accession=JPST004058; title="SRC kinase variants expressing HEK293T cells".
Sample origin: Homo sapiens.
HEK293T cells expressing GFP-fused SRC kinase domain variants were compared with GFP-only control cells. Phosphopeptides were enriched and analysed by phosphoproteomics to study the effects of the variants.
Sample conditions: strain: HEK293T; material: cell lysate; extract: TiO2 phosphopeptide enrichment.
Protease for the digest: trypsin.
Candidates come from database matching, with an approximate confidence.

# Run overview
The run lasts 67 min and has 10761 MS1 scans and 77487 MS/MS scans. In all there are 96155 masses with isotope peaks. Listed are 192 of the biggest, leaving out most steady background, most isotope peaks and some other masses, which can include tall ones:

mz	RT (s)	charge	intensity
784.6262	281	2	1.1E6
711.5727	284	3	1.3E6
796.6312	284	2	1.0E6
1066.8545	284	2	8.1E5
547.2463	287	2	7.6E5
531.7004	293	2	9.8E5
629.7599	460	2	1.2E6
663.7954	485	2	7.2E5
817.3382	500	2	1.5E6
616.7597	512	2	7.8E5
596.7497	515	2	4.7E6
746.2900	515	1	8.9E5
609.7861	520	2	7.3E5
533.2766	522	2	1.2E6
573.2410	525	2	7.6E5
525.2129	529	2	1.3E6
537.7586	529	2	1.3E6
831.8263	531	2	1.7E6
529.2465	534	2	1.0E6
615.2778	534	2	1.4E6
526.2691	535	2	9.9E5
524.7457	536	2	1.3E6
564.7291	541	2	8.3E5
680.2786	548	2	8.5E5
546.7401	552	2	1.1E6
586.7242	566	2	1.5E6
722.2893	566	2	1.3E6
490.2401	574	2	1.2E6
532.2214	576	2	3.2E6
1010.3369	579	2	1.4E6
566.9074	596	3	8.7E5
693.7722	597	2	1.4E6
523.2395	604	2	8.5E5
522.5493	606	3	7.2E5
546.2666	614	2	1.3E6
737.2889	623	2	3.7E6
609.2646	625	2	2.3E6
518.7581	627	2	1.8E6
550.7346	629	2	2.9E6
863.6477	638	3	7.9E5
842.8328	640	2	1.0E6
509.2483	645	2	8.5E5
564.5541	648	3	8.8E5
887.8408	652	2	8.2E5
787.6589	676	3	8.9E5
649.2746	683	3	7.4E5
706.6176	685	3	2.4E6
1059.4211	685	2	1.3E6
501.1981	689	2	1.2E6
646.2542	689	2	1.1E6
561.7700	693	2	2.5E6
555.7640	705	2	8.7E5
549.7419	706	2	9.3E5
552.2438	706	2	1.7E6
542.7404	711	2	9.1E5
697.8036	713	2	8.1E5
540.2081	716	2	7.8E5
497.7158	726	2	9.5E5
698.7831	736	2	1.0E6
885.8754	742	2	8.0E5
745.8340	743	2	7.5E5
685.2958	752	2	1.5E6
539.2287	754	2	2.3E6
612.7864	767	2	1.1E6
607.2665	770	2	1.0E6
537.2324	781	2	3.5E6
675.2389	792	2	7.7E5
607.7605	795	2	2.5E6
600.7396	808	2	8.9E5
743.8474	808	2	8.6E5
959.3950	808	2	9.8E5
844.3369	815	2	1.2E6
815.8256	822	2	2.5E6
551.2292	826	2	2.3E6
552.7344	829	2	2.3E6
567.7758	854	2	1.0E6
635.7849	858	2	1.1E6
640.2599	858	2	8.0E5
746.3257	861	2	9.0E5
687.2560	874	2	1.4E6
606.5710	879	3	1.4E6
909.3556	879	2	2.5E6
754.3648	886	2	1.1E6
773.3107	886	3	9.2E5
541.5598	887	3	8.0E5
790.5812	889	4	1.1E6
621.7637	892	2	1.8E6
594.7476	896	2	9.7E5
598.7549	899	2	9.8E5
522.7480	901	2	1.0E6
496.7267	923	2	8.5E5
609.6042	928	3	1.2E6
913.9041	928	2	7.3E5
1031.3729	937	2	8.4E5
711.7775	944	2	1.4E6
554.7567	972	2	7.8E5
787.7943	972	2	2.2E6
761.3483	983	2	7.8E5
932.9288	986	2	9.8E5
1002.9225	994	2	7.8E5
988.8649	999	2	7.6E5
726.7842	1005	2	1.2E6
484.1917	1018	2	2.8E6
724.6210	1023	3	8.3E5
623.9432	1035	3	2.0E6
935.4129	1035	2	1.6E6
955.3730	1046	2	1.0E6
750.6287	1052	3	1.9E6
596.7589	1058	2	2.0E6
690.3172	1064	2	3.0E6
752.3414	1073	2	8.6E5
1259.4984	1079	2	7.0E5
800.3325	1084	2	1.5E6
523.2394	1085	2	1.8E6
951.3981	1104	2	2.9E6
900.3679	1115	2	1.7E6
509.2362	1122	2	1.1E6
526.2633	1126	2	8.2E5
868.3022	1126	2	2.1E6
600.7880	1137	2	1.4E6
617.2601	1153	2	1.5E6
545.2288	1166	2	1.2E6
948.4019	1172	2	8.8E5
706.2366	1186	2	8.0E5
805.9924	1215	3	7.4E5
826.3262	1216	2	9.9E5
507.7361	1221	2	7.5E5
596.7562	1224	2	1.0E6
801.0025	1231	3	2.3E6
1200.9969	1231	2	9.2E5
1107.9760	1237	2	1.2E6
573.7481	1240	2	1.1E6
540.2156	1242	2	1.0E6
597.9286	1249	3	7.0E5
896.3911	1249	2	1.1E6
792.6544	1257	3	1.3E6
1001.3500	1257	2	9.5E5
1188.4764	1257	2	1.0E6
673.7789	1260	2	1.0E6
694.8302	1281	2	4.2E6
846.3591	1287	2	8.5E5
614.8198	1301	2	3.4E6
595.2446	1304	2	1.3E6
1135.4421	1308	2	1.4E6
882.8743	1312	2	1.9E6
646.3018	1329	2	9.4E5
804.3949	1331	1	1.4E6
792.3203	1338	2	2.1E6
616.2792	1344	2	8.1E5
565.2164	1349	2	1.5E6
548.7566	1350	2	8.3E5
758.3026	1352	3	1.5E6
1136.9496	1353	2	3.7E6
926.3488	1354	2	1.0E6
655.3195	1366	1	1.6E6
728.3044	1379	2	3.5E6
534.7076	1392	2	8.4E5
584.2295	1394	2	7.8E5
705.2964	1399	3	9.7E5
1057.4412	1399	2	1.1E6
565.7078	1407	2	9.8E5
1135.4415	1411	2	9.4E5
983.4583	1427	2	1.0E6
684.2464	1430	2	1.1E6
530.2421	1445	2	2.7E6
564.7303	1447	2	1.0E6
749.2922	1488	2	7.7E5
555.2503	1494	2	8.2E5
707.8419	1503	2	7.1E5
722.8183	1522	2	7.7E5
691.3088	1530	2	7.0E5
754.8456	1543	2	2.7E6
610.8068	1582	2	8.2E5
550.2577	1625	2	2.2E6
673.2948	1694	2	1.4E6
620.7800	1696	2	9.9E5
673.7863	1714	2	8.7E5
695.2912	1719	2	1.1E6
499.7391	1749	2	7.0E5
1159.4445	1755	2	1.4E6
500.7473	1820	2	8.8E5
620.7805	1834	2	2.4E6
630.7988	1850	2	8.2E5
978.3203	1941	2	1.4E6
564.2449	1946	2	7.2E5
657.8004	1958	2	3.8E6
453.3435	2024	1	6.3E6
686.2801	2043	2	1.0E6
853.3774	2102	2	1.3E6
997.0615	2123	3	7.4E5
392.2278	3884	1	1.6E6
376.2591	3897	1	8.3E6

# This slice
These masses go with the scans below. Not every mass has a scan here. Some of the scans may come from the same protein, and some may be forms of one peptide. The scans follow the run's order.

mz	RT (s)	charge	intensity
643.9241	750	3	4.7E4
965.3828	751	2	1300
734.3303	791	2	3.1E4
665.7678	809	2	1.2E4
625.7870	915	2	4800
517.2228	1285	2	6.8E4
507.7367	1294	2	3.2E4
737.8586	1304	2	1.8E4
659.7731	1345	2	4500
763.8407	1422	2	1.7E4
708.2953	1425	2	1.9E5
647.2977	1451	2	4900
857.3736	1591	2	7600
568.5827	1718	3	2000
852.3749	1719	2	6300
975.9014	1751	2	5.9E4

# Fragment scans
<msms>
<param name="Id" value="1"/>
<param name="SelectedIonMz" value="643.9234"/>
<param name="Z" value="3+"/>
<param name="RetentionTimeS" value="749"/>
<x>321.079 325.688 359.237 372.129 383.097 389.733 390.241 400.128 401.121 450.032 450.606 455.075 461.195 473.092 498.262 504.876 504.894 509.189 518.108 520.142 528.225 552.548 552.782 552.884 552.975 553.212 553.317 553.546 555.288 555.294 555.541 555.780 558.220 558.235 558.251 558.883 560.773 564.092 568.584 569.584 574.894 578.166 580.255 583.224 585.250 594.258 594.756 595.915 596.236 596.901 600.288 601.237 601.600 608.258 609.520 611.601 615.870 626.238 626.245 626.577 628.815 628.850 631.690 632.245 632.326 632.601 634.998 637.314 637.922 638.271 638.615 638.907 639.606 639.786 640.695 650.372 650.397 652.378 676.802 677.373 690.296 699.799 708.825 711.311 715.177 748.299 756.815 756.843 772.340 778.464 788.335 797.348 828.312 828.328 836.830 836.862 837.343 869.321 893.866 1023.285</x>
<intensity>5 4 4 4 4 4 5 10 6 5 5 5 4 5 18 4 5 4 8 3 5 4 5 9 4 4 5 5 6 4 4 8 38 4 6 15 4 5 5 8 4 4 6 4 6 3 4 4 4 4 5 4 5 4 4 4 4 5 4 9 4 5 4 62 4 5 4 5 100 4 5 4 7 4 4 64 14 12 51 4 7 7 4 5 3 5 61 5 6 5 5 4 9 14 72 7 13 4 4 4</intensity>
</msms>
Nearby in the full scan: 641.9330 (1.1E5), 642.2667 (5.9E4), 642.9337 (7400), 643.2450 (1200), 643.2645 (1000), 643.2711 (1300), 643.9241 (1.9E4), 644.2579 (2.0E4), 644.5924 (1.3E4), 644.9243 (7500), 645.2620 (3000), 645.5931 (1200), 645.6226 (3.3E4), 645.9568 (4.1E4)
Likeliest peptide: EQC[+57.0215]C[+57.0215]Y[+79.9663]NC[+57.0215]GKPGHLAR 99%
What each peak is: precursor-H2O+++ at 637.922, y13++ at 836.830, y6+ at 650.372, y12++ at 756.815, y11++ at 676.802, y13+++ at 558.220, y9++ at 498.262, b3-H2O+ at 400.128, y13-NH3++ at 828.312, int C[+57.0215]Y[+79.9663]N at 518.108, y10++ at 555.288, y7+ at 778.464, y5+ at 553.317, int C[+57.0215]C[+57.0215]Y[+79.9663] at 564.092, y12-NH3++ at 748.299, y6++ at 325.688, b9++ at 640.695, b9-H2O++ at 631.690, y7++ at 389.733, y12+++ at 504.876, y3+ at 359.237, b4+ at 578.166, b14-H2O++ at 869.321

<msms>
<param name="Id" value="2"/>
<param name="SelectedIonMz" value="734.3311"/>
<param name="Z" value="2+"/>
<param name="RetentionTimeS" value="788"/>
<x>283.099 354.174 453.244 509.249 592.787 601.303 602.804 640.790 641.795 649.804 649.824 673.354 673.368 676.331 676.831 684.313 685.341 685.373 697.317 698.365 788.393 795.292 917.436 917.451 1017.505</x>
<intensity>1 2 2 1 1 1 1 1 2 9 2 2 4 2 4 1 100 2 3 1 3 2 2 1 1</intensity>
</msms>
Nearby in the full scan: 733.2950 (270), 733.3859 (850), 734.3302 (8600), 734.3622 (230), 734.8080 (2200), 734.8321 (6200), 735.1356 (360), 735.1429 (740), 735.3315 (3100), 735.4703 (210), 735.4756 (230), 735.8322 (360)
Likeliest peptide: VS[+79.9663]QGVEDGPDTKR 90%
What each peak is: precursor-H3PO4++ at 685.341, y6+ at 673.368, y7+ at 788.393, b7-H3PO4+ at 697.317, y8+ at 917.436, b5-H3PO4+ at 453.244, b7+ at 795.292, b4-H3PO4+ at 354.174, y11-NH3++ at 592.787, y11++ at 601.303

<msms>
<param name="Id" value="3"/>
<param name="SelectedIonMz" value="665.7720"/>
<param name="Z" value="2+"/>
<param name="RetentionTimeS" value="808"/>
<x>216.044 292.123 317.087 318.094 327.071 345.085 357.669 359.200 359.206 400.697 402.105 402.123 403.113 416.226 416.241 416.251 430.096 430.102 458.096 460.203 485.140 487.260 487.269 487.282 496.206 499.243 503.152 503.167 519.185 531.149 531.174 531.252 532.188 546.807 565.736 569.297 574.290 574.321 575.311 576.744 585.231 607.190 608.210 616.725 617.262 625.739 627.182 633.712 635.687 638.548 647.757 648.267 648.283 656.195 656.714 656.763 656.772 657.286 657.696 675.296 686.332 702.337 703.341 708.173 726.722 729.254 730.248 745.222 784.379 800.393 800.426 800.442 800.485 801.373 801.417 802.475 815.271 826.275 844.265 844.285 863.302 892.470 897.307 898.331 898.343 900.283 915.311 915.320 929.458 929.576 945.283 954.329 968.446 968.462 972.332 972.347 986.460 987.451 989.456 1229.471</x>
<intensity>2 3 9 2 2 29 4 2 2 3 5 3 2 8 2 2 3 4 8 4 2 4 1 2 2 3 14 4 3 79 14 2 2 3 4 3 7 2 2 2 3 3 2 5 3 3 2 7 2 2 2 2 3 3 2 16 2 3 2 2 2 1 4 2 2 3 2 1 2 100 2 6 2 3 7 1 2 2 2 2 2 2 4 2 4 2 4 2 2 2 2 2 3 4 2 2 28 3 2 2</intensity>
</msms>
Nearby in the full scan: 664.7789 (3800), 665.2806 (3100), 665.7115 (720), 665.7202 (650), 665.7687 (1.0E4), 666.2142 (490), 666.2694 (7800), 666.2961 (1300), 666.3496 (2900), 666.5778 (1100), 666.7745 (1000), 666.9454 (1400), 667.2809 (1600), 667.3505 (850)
Likeliest peptide: TY[+79.9663]GEPESAGPSR 99%
What each peak is: y8+ at 800.393, b4+ at 531.149, b2+ at 345.085, y10+ at 986.460, precursor-H2O++ at 656.763, a4+ at 503.152, a2+ at 317.087, y4+ at 416.226, y6+ at 574.290, b3+ at 402.105, y5+ at 487.260, b8+ at 915.311, y7+ at 703.341, b8-H2O+ at 897.307, int Y[+79.9663]GE at 430.102, y8++ at 400.697, y10-H2O+ at 968.446, b7+ at 844.285, y3+ at 359.206, Y(ph) immonium at 216.044, y11+ at 1229.471, b7-H2O+ at 826.275, b9+ at 972.332, b9-H2O+ at 954.329, b2-H2O+ at 327.071

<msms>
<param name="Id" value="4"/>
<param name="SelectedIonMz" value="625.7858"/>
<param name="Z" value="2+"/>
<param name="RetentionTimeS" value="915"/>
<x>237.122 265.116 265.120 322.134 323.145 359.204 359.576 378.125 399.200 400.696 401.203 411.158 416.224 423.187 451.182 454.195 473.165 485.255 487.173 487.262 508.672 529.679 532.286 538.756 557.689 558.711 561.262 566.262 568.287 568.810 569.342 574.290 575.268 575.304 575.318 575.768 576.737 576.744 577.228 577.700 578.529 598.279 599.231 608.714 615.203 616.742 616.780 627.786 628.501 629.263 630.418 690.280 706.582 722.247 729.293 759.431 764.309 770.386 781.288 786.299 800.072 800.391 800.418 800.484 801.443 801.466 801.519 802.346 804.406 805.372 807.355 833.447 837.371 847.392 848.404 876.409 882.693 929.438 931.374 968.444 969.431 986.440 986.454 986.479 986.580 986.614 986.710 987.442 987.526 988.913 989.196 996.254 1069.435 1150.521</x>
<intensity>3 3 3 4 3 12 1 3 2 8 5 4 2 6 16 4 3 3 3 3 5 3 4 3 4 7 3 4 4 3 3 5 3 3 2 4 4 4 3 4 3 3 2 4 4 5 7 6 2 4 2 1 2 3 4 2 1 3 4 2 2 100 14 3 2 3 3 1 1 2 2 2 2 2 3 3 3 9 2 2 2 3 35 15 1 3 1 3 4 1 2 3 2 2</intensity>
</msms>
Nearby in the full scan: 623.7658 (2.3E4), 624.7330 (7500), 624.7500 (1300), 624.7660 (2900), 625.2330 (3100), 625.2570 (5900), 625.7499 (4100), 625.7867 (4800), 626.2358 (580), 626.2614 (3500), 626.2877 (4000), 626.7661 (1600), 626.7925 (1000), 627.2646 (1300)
Relative to scan 3, this peptide measures about 79.97 Da lighter. The peaks in common include that scan's y3+, y4+, y5+, y6+, y8+, y8++ and y10+. Moved by the same mass: that scan's b2+ to 265.120, b4+ to 451.182, b7+ to 764.309.
Likeliest peptide: TYGEPESAGPSR 99%
What each peak is: y8+ at 800.391, y10+ at 986.454, b4+ at 451.182, y3+ at 359.204, y9+ at 929.438, y8++ at 400.696, precursor-H2O++ at 616.780, a4+ at 423.187, y6+ at 574.290, y11++ M+1 at 575.768, y11-H2O++ at 566.262, y11++ at 575.268, y5+ at 487.262, a2+ at 237.122, b2+ at 265.120, y10-H2O+ at 968.444, y4-NH3+ at 399.200, y4+ at 416.224, y10-NH3+ at 969.431, b7+ at 764.309

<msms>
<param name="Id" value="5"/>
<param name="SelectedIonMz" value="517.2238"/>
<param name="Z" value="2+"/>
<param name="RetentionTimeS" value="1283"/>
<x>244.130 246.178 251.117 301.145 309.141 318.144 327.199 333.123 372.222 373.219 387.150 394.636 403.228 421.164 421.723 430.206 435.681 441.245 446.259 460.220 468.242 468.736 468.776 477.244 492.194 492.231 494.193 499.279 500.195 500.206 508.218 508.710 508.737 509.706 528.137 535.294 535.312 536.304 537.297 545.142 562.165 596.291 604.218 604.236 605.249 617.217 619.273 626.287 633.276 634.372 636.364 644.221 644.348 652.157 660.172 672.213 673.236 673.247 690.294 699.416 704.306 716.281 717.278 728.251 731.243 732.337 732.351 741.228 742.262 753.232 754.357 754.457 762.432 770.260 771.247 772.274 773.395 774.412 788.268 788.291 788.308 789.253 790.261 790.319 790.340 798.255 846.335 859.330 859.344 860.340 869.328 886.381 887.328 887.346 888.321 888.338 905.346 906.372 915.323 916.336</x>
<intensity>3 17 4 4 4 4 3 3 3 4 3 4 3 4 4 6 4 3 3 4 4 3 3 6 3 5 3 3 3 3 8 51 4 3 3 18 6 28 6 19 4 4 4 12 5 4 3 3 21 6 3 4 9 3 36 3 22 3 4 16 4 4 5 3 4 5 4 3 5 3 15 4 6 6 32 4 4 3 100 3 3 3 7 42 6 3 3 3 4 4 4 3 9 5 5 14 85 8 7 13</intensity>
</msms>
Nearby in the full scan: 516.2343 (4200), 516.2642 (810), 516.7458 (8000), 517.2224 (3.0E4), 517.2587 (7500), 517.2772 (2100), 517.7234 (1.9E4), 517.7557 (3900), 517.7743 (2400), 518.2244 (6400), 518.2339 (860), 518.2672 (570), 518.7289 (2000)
Likeliest peptide: KDWY[+79.9663]DVK 99%
What each peak is: b5+ at 788.268, y6+ at 905.346, precursor-NH3++ at 508.710, y5+ at 790.319, int DWY[+79.9663]D at 660.172, b5-NH3+ at 771.247, b4+ at 673.236, int DWY[+79.9663] at 545.142, y2+ at 246.178, y4+ at 604.236, b6+ at 887.328, precursor-H2O++ at 508.218, b3+ at 430.206, b5-H2O+ at 770.260, y6-NH3+ at 888.321, b6-H2O+ at 869.328, b5++ at 394.636, precursor-H3PO4++ at 468.242, y5-NH3++ at 387.150, b2+ at 244.130

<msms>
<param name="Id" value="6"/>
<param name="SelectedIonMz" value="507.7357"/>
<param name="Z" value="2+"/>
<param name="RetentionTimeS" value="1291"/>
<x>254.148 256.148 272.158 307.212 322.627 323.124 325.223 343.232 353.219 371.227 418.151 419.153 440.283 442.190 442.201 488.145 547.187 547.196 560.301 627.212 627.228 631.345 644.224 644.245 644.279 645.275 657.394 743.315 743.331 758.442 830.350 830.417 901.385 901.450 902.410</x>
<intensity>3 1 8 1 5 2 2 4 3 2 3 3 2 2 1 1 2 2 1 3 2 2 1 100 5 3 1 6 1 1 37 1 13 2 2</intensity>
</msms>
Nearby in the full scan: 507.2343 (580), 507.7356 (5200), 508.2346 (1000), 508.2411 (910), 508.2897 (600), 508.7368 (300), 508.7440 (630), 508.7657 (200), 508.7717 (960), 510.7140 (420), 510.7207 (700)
Likeliest peptide: LASVPEY[+79.9663]R 99%
What each peak is: y4+ at 644.245, y6+ at 830.350, y7+ at 901.385, b3+ at 272.158, y5+ at 743.315, y4++ at 322.627, a4+ at 343.232, b3-H2O+ at 254.148, y4-NH3+ at 627.212, b4-H2O+ at 353.219, y2+ at 418.151, y3+ at 547.187, b4+ at 371.227, y7-H2O++ at 442.190

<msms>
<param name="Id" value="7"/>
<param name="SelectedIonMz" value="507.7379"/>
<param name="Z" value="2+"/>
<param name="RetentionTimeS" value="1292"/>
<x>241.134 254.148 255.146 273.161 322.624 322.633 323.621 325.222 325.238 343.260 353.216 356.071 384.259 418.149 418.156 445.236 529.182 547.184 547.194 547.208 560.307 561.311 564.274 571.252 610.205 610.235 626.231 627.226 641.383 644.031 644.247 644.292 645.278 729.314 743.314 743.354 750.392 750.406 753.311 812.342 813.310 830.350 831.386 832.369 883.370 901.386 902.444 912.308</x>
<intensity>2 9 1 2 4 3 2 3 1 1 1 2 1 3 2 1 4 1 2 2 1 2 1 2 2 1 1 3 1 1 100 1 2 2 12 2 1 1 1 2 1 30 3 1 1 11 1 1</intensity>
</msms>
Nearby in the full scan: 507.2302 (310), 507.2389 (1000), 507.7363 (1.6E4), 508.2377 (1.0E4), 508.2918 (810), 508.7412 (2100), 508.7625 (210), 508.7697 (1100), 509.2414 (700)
The same precursor as scan 6 and at about the same time. The peaks in common include scan 6's y2+, y3+, y4+, y4++, y5+, y6+ and y7+.
Likeliest peptide: LASVPEY[+79.9663]R 99%
What each peak is: y4+ at 644.247, y6+ at 830.350, y5+ at 743.314, y7+ at 901.386, b3-H2O+ at 254.148, y3-H2O+ at 529.182, y4++ at 322.624, y4-NH3+ at 627.226, y2+ at 418.149, y3+ at 547.194, y6-H2O+ at 812.342, y6-NH3+ at 813.310, b4-H2O+ at 353.216, y4-H2O+ at 626.231, y7-H2O+ at 883.370

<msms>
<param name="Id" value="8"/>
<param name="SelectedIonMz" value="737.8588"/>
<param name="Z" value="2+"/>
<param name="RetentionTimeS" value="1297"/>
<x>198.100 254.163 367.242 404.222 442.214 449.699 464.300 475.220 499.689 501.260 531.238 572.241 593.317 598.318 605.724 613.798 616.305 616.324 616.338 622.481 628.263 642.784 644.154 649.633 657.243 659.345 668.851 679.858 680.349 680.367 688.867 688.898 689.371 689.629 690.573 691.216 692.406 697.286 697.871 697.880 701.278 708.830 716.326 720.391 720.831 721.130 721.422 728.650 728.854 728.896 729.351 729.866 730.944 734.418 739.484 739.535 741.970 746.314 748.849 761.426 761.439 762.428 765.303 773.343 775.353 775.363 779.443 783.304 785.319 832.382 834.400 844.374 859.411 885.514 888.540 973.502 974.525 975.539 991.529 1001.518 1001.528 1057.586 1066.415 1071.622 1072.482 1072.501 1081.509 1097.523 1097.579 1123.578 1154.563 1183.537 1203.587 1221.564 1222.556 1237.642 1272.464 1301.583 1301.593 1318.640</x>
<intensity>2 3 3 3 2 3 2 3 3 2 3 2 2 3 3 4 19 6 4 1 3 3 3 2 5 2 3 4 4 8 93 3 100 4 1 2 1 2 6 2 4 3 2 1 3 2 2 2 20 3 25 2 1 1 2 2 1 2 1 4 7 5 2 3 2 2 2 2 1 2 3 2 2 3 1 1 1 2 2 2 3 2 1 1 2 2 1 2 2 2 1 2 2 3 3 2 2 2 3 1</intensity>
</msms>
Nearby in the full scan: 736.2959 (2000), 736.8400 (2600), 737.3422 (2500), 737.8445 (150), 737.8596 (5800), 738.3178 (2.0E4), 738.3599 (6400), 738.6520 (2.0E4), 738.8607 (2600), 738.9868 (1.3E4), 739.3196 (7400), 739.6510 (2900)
Likeliest peptide: RPLPVES[+79.9663]PDTQR 98%
What each peak is: precursor-H3PO4++ M+1 at 689.371, precursor-H3PO4++ at 688.867, precursor-NH3++ at 729.351, precursor-H2O++ at 728.854, y5+ at 616.305, b7-H3PO4+ at 761.426, b2+ at 254.163, b3+ at 367.242, y10+ at 1221.564, y3+ at 404.222, y6+ at 783.304, y6-H2O+ at 765.303, y10-H3PO4+ at 1123.578, b4+ at 464.300, y11-NH3+ at 1301.583, b7+ at 859.411, b6+ at 692.406, b9-H3PO4+ at 973.502

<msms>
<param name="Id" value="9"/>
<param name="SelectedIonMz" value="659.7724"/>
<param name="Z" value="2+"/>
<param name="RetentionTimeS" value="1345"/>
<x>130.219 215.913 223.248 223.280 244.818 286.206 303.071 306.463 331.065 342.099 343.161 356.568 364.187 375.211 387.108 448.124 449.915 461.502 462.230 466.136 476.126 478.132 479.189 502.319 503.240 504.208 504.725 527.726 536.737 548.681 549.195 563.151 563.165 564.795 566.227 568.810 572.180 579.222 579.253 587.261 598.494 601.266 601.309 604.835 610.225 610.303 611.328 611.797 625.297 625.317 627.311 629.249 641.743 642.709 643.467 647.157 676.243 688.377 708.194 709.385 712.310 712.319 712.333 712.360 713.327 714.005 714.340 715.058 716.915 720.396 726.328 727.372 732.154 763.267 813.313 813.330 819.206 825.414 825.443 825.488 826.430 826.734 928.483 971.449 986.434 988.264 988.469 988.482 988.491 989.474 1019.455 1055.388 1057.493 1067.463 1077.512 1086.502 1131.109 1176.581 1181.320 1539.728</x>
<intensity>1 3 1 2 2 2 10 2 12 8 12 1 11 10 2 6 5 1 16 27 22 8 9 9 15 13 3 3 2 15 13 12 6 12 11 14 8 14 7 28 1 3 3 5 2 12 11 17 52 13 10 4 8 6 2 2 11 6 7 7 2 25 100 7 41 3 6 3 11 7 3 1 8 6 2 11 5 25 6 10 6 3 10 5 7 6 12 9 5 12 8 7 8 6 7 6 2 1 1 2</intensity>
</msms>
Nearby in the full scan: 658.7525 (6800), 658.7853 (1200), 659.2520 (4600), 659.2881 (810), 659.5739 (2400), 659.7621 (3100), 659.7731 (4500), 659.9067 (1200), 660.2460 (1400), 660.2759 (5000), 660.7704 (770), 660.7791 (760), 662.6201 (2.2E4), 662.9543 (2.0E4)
Likeliest peptide: Y[+79.9663]SYISYSNNK 85% or YS[+79.9663]YISYSNNK 10%
Localization is not certain.
What each peak is under the best match: y5+ at 625.297, a3+ at 466.136, y7+ at 825.414, y6+ at 712.319, b3-H2O+ at 476.126, y4+ at 462.230, y8+ M+1 at 989.474, y8+ at 988.469, b2+ at 331.065, b5-H2O+ at 676.243, int SYI at 364.187, a2+ at 303.071, int YSNN at 479.189, y9-H2O+ at 1057.493, y8-NH3+ at 971.449

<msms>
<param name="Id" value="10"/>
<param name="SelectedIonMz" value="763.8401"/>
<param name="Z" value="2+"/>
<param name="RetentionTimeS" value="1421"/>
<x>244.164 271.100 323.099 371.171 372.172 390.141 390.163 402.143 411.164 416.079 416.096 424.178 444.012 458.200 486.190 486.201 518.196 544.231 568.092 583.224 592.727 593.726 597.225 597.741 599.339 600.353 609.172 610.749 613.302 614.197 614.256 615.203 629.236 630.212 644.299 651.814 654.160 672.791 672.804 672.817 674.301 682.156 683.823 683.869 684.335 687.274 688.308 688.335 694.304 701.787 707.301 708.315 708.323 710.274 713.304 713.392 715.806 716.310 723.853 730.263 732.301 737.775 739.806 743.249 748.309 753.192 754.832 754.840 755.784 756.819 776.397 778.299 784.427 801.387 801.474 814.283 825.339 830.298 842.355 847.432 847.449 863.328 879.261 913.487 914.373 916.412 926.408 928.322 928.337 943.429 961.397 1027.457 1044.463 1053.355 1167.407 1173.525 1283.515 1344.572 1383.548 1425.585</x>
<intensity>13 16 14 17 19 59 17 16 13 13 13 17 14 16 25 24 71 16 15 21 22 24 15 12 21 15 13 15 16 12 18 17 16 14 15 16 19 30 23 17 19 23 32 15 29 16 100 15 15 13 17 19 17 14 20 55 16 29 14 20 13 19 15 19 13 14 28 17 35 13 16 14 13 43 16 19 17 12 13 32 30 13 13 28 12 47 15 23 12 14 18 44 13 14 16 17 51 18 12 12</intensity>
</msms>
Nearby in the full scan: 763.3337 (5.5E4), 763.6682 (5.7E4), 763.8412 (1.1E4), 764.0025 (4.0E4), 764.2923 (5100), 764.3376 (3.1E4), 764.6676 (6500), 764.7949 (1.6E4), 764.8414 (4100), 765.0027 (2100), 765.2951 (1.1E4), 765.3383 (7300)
Likeliest peptide: C[+57.0215]PLY[+79.9663]EANGQAVPK 99%
What each peak is: y7+ at 713.392, b11+ at 1283.515, y12++ at 683.823, precursor-H2O++ at 754.832, y9+ at 913.487, b7+ at 928.322, b6+ at 814.283, b5+ at 743.249, b3+ at 371.171, b10-NH3+ at 1167.407, y8+ at 784.427, y2+ at 244.164, b4+ at 614.197

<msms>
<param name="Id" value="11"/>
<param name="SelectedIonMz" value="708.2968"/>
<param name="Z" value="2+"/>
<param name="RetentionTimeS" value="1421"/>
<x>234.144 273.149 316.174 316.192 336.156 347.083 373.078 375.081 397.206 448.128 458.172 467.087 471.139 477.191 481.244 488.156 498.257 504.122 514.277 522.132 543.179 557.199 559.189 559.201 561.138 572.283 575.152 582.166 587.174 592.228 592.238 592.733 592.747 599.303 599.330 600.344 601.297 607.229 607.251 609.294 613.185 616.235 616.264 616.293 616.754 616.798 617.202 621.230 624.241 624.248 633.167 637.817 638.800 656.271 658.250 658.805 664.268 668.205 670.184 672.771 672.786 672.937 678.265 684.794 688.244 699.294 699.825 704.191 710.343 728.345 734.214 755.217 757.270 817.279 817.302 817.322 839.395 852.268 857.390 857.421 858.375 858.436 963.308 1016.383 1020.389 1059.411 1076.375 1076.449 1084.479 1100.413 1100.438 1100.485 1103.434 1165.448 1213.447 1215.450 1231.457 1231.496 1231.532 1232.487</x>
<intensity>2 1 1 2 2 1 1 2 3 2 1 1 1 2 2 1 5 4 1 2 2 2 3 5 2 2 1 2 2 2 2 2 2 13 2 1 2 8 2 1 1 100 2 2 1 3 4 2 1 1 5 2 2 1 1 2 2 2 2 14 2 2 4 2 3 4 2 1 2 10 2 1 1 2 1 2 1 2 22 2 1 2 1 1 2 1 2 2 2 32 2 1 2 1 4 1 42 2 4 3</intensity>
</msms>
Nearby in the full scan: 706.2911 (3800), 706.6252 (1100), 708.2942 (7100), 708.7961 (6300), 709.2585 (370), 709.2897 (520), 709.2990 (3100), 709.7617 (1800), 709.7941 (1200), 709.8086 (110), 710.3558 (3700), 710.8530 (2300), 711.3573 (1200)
Likeliest peptide: AIMY[+79.9663]EETTYSK 99%
What each peak is: y9++ at 616.235, y9+ at 1231.457, y8+ at 1100.413, y7+ at 857.390, y10++ at 672.771, y5+ at 599.303, y6+ at 728.345, y9-H2O++ at 607.229, int MY[+79.9663]EE at 633.167, b4+ at 559.201, y4+ at 498.257, precursor-H2O++ at 699.294, int MY[+79.9663]E at 504.122, y9-H2O+ at 1213.447, int IMY[+79.9663]E at 617.202, b5+ at 688.244, y3+ at 397.206, b6+ at 817.279, y2+ at 234.144, y10-NH3++ at 664.268, y6-H2O+ at 710.343, b3+ at 316.174, int Y[+79.9663]E at 373.078

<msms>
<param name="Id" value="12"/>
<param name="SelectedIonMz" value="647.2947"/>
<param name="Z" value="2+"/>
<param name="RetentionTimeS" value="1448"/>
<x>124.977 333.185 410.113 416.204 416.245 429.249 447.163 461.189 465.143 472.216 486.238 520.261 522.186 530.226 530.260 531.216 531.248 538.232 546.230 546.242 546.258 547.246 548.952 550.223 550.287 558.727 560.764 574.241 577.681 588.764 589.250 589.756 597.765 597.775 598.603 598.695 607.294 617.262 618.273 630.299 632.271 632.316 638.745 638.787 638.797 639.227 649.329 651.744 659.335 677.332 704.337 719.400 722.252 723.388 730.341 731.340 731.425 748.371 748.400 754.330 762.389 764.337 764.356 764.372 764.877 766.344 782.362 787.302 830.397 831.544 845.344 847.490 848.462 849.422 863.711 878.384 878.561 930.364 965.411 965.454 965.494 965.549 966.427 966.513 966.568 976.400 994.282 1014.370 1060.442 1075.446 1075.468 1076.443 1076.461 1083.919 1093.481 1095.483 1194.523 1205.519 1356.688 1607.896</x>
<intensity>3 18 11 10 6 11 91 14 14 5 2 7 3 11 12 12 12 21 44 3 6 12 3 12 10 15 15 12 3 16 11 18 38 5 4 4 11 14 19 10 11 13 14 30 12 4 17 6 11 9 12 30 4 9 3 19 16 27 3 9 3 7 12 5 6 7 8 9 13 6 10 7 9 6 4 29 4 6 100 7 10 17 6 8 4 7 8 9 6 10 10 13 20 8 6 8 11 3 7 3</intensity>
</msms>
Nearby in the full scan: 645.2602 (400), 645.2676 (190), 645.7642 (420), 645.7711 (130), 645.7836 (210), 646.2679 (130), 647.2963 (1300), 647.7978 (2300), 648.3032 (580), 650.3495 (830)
Likeliest peptide: VTQSNFAVGY[+79.9663]K 90%
What each peak is: y8+ at 965.411, y3+ at 447.163, y4+ at 546.230, y10++ at 597.765, precursor-NH3++ at 638.787, y7+ at 878.384, b7+ at 748.371, y9-H2O++ at 538.232, b7-NH3+ at 731.340, a6+ at 649.329, y10-H2O++ at 588.764, y5+ at 617.262, y9-NH3+ at 1076.443, b8-NH3+ at 830.397, y9++ at 547.246, b5+ at 530.260, y10+ at 1194.523, y10-NH3++ at 589.250, y9-H2O+ at 1075.468, b6+ at 677.332, y6+ at 764.337, y9+ at 1093.481, b7-H2O+ at 730.341

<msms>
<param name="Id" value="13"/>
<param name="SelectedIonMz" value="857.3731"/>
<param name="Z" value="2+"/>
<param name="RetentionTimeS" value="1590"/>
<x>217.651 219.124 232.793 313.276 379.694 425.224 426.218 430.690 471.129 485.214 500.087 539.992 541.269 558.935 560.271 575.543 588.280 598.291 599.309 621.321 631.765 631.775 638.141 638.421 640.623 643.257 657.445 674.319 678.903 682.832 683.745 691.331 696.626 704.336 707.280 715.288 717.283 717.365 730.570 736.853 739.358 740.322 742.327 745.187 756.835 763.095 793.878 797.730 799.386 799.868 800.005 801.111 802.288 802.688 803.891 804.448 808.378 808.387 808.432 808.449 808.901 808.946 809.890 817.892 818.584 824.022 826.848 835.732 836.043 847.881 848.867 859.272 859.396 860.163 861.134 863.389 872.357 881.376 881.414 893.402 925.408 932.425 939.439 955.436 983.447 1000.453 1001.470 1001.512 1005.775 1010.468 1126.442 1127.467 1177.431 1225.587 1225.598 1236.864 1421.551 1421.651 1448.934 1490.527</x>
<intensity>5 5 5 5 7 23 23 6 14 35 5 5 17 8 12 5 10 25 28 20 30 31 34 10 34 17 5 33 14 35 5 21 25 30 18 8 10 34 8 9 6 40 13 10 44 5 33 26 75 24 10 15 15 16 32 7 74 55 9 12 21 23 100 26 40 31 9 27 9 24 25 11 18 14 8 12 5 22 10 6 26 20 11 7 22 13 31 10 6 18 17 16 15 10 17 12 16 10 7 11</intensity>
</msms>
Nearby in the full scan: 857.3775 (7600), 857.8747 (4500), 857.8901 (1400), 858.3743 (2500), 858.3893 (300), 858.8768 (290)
Likeliest peptide: YASS[+79.9663]PKPNNSYMFK 80% or YAS[+79.9663]SPKPNNSYMFK 10%
Localization is not certain.
What each peak is under the best match: precursor-H3PO4++ at 808.378, y12++ at 740.322, precursor-NH3++ at 848.867, y3+ at 425.224, y8-NH3+ at 983.447, y12-H3PO4++ at 691.331, b10+ at 1126.442, y10+ at 1225.598, b4-H2O+ at 471.129, y8+ at 1000.453, y4+ at 588.280

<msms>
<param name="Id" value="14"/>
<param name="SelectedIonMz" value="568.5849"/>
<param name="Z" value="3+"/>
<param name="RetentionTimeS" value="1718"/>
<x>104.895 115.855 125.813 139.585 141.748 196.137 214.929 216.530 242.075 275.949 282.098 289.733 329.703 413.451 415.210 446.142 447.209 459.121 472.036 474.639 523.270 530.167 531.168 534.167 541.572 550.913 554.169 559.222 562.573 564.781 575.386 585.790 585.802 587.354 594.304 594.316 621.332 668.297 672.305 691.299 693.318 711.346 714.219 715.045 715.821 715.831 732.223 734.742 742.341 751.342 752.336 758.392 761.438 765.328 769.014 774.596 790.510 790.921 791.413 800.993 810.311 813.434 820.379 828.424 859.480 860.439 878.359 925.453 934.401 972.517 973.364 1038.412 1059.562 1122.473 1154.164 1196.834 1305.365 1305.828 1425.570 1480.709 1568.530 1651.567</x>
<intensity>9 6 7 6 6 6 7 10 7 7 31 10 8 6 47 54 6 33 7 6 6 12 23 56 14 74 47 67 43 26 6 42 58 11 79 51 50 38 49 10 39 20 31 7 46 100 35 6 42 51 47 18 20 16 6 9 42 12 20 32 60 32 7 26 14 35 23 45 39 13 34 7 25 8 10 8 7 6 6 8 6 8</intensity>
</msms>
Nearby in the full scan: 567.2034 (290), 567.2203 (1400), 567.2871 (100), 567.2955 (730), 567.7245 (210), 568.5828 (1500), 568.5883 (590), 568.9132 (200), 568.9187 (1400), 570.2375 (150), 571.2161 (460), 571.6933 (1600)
Likeliest peptide: DSAY[+79.9663]QSITHYRPVS 99%
What each peak is: y11++ at 715.831, y10-NH3++ at 585.802, y10++ at 594.316, y12++ at 751.342, y5+ at 621.332, precursor-H2O+++ at 562.573, y12-H2O++ at 742.341, b6+ at 732.223, b6-H2O+ at 714.219, y9+ at 1059.562, y6+ at 758.392, y8+ at 972.517, int SAY[+79.9663]Q at 530.167

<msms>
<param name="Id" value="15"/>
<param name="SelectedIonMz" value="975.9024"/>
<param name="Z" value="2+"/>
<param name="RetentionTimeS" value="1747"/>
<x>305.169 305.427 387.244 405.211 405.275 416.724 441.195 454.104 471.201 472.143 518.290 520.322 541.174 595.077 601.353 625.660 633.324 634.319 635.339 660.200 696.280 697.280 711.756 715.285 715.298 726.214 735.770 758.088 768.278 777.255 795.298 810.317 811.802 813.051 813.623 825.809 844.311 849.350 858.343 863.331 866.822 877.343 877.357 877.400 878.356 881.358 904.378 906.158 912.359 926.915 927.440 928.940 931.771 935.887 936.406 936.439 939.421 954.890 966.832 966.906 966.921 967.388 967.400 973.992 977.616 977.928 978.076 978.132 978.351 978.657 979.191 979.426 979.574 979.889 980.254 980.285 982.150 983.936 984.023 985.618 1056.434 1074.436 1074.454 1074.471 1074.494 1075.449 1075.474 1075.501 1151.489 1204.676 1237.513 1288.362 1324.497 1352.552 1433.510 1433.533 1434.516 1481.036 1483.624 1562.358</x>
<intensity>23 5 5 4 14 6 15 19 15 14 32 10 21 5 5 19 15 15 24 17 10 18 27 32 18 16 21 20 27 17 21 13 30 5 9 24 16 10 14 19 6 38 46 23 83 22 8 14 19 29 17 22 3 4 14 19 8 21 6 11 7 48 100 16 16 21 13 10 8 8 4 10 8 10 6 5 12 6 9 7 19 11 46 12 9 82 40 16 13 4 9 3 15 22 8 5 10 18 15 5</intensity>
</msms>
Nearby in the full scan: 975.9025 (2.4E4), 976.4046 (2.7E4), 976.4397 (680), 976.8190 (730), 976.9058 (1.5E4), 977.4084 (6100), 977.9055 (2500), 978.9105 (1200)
Likeliest peptide: KVY[+79.9663]ENYPTY[+79.9663]DLTER 95%
What each peak is: b8+ at 1075.449, precursor-NH3++ at 967.388, y8+ at 1074.454, b6+ at 877.343, y4+ at 518.290, precursor-H3PO4++ at 926.915, y8-H2O+ at 1056.434, b3+ at 471.201, y5+ at 633.324, y6-H2O+ at 858.343, precursor-H2O++ at 966.906, a6+ at 849.350, b5-H2O+ at 696.280, b10+ M+1 at 1434.516, y9+ at 1237.513, b10+ at 1433.510, y3+ at 405.211

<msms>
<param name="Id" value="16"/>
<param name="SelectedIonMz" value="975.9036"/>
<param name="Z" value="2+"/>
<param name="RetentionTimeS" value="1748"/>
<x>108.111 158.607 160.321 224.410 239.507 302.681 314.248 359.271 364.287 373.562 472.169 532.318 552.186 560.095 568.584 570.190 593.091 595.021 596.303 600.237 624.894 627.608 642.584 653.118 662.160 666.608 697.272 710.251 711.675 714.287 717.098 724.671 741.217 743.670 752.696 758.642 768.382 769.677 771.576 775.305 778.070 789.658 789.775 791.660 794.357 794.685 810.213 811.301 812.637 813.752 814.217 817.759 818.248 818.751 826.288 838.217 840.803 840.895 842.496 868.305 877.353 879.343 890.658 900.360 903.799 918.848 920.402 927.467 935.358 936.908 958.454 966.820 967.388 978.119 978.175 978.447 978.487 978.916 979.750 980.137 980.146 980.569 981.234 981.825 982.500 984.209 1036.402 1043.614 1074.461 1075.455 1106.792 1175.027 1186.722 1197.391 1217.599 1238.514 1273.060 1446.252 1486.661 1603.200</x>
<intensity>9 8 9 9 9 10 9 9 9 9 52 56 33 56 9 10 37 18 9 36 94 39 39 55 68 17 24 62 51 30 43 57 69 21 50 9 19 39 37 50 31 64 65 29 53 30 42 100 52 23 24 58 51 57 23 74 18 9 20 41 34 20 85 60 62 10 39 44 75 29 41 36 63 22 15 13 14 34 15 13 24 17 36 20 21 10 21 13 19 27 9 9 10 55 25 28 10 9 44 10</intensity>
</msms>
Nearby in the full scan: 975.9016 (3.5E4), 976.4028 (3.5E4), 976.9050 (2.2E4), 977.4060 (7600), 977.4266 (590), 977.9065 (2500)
The same precursor as scan 15 and at about the same time. The peaks in common include that scan's b6+, b8+ and y8+.
Likeliest peptide: KVY[+79.9663]ENYPTY[+79.9663]DLTER 80% or KVY[+79.9663]ENYPTYDLT[+79.9663]ER 5%
Localization is not certain.
What each peak is under the best match: precursor-NH3++ at 967.388, b4+ at 600.237, b6+ at 877.353, b5+ at 714.287, b8+ at 1075.455, b5-NH3+ at 697.272, y8+ at 1074.461

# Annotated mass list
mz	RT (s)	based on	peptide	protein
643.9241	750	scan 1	EQC[+57.0215]C[+57.0215]Y[+79.9663]NC[+57.0215]GKPGHLAR	CNBP
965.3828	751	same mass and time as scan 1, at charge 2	EQC[+57.0215]C[+57.0215]Y[+79.9663]NC[+57.0215]GKPGHLAR	CNBP
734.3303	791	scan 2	VS[+79.9663]QGVEDGPDTKR	SAE1
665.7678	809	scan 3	TY[+79.9663]GEPESAGPSR	EMD
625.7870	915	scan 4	TYGEPESAGPSR	EMD
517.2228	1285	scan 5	KDWY[+79.9663]DVK	RPS3A
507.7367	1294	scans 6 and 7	LASVPEY[+79.9663]R	FOXK1
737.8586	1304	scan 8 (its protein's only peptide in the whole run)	RPLPVES[+79.9663]PDTQR	KLF3 (rests on one peptide)
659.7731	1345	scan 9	Y[+79.9663]SYISYSNNK (site uncertain)	DCAF5
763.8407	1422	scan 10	C[+57.0215]PLY[+79.9663]EANGQAVPK	KDM1A
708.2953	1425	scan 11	AIMY[+79.9663]EETTYSK	MSH6
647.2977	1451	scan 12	VTQSNFAVGY[+79.9663]K	VDAC1
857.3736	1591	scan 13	YASS[+79.9663]PKPNNSYMFK (site uncertain)	GLCCI1
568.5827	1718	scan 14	DSAY[+79.9663]QSITHYRPVS	EMD
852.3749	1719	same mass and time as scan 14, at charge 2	DSAY[+79.9663]QSITHYRPVS	EMD
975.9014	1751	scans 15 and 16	KVY[+79.9663]ENYPTY[+79.9663]DLTER	DEK

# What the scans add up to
- Scans 3, 4 and 14: 2 peptides of Emerin (EMD, P50402). These scans cover residues 104-115 and 158-171 of its 254 residues.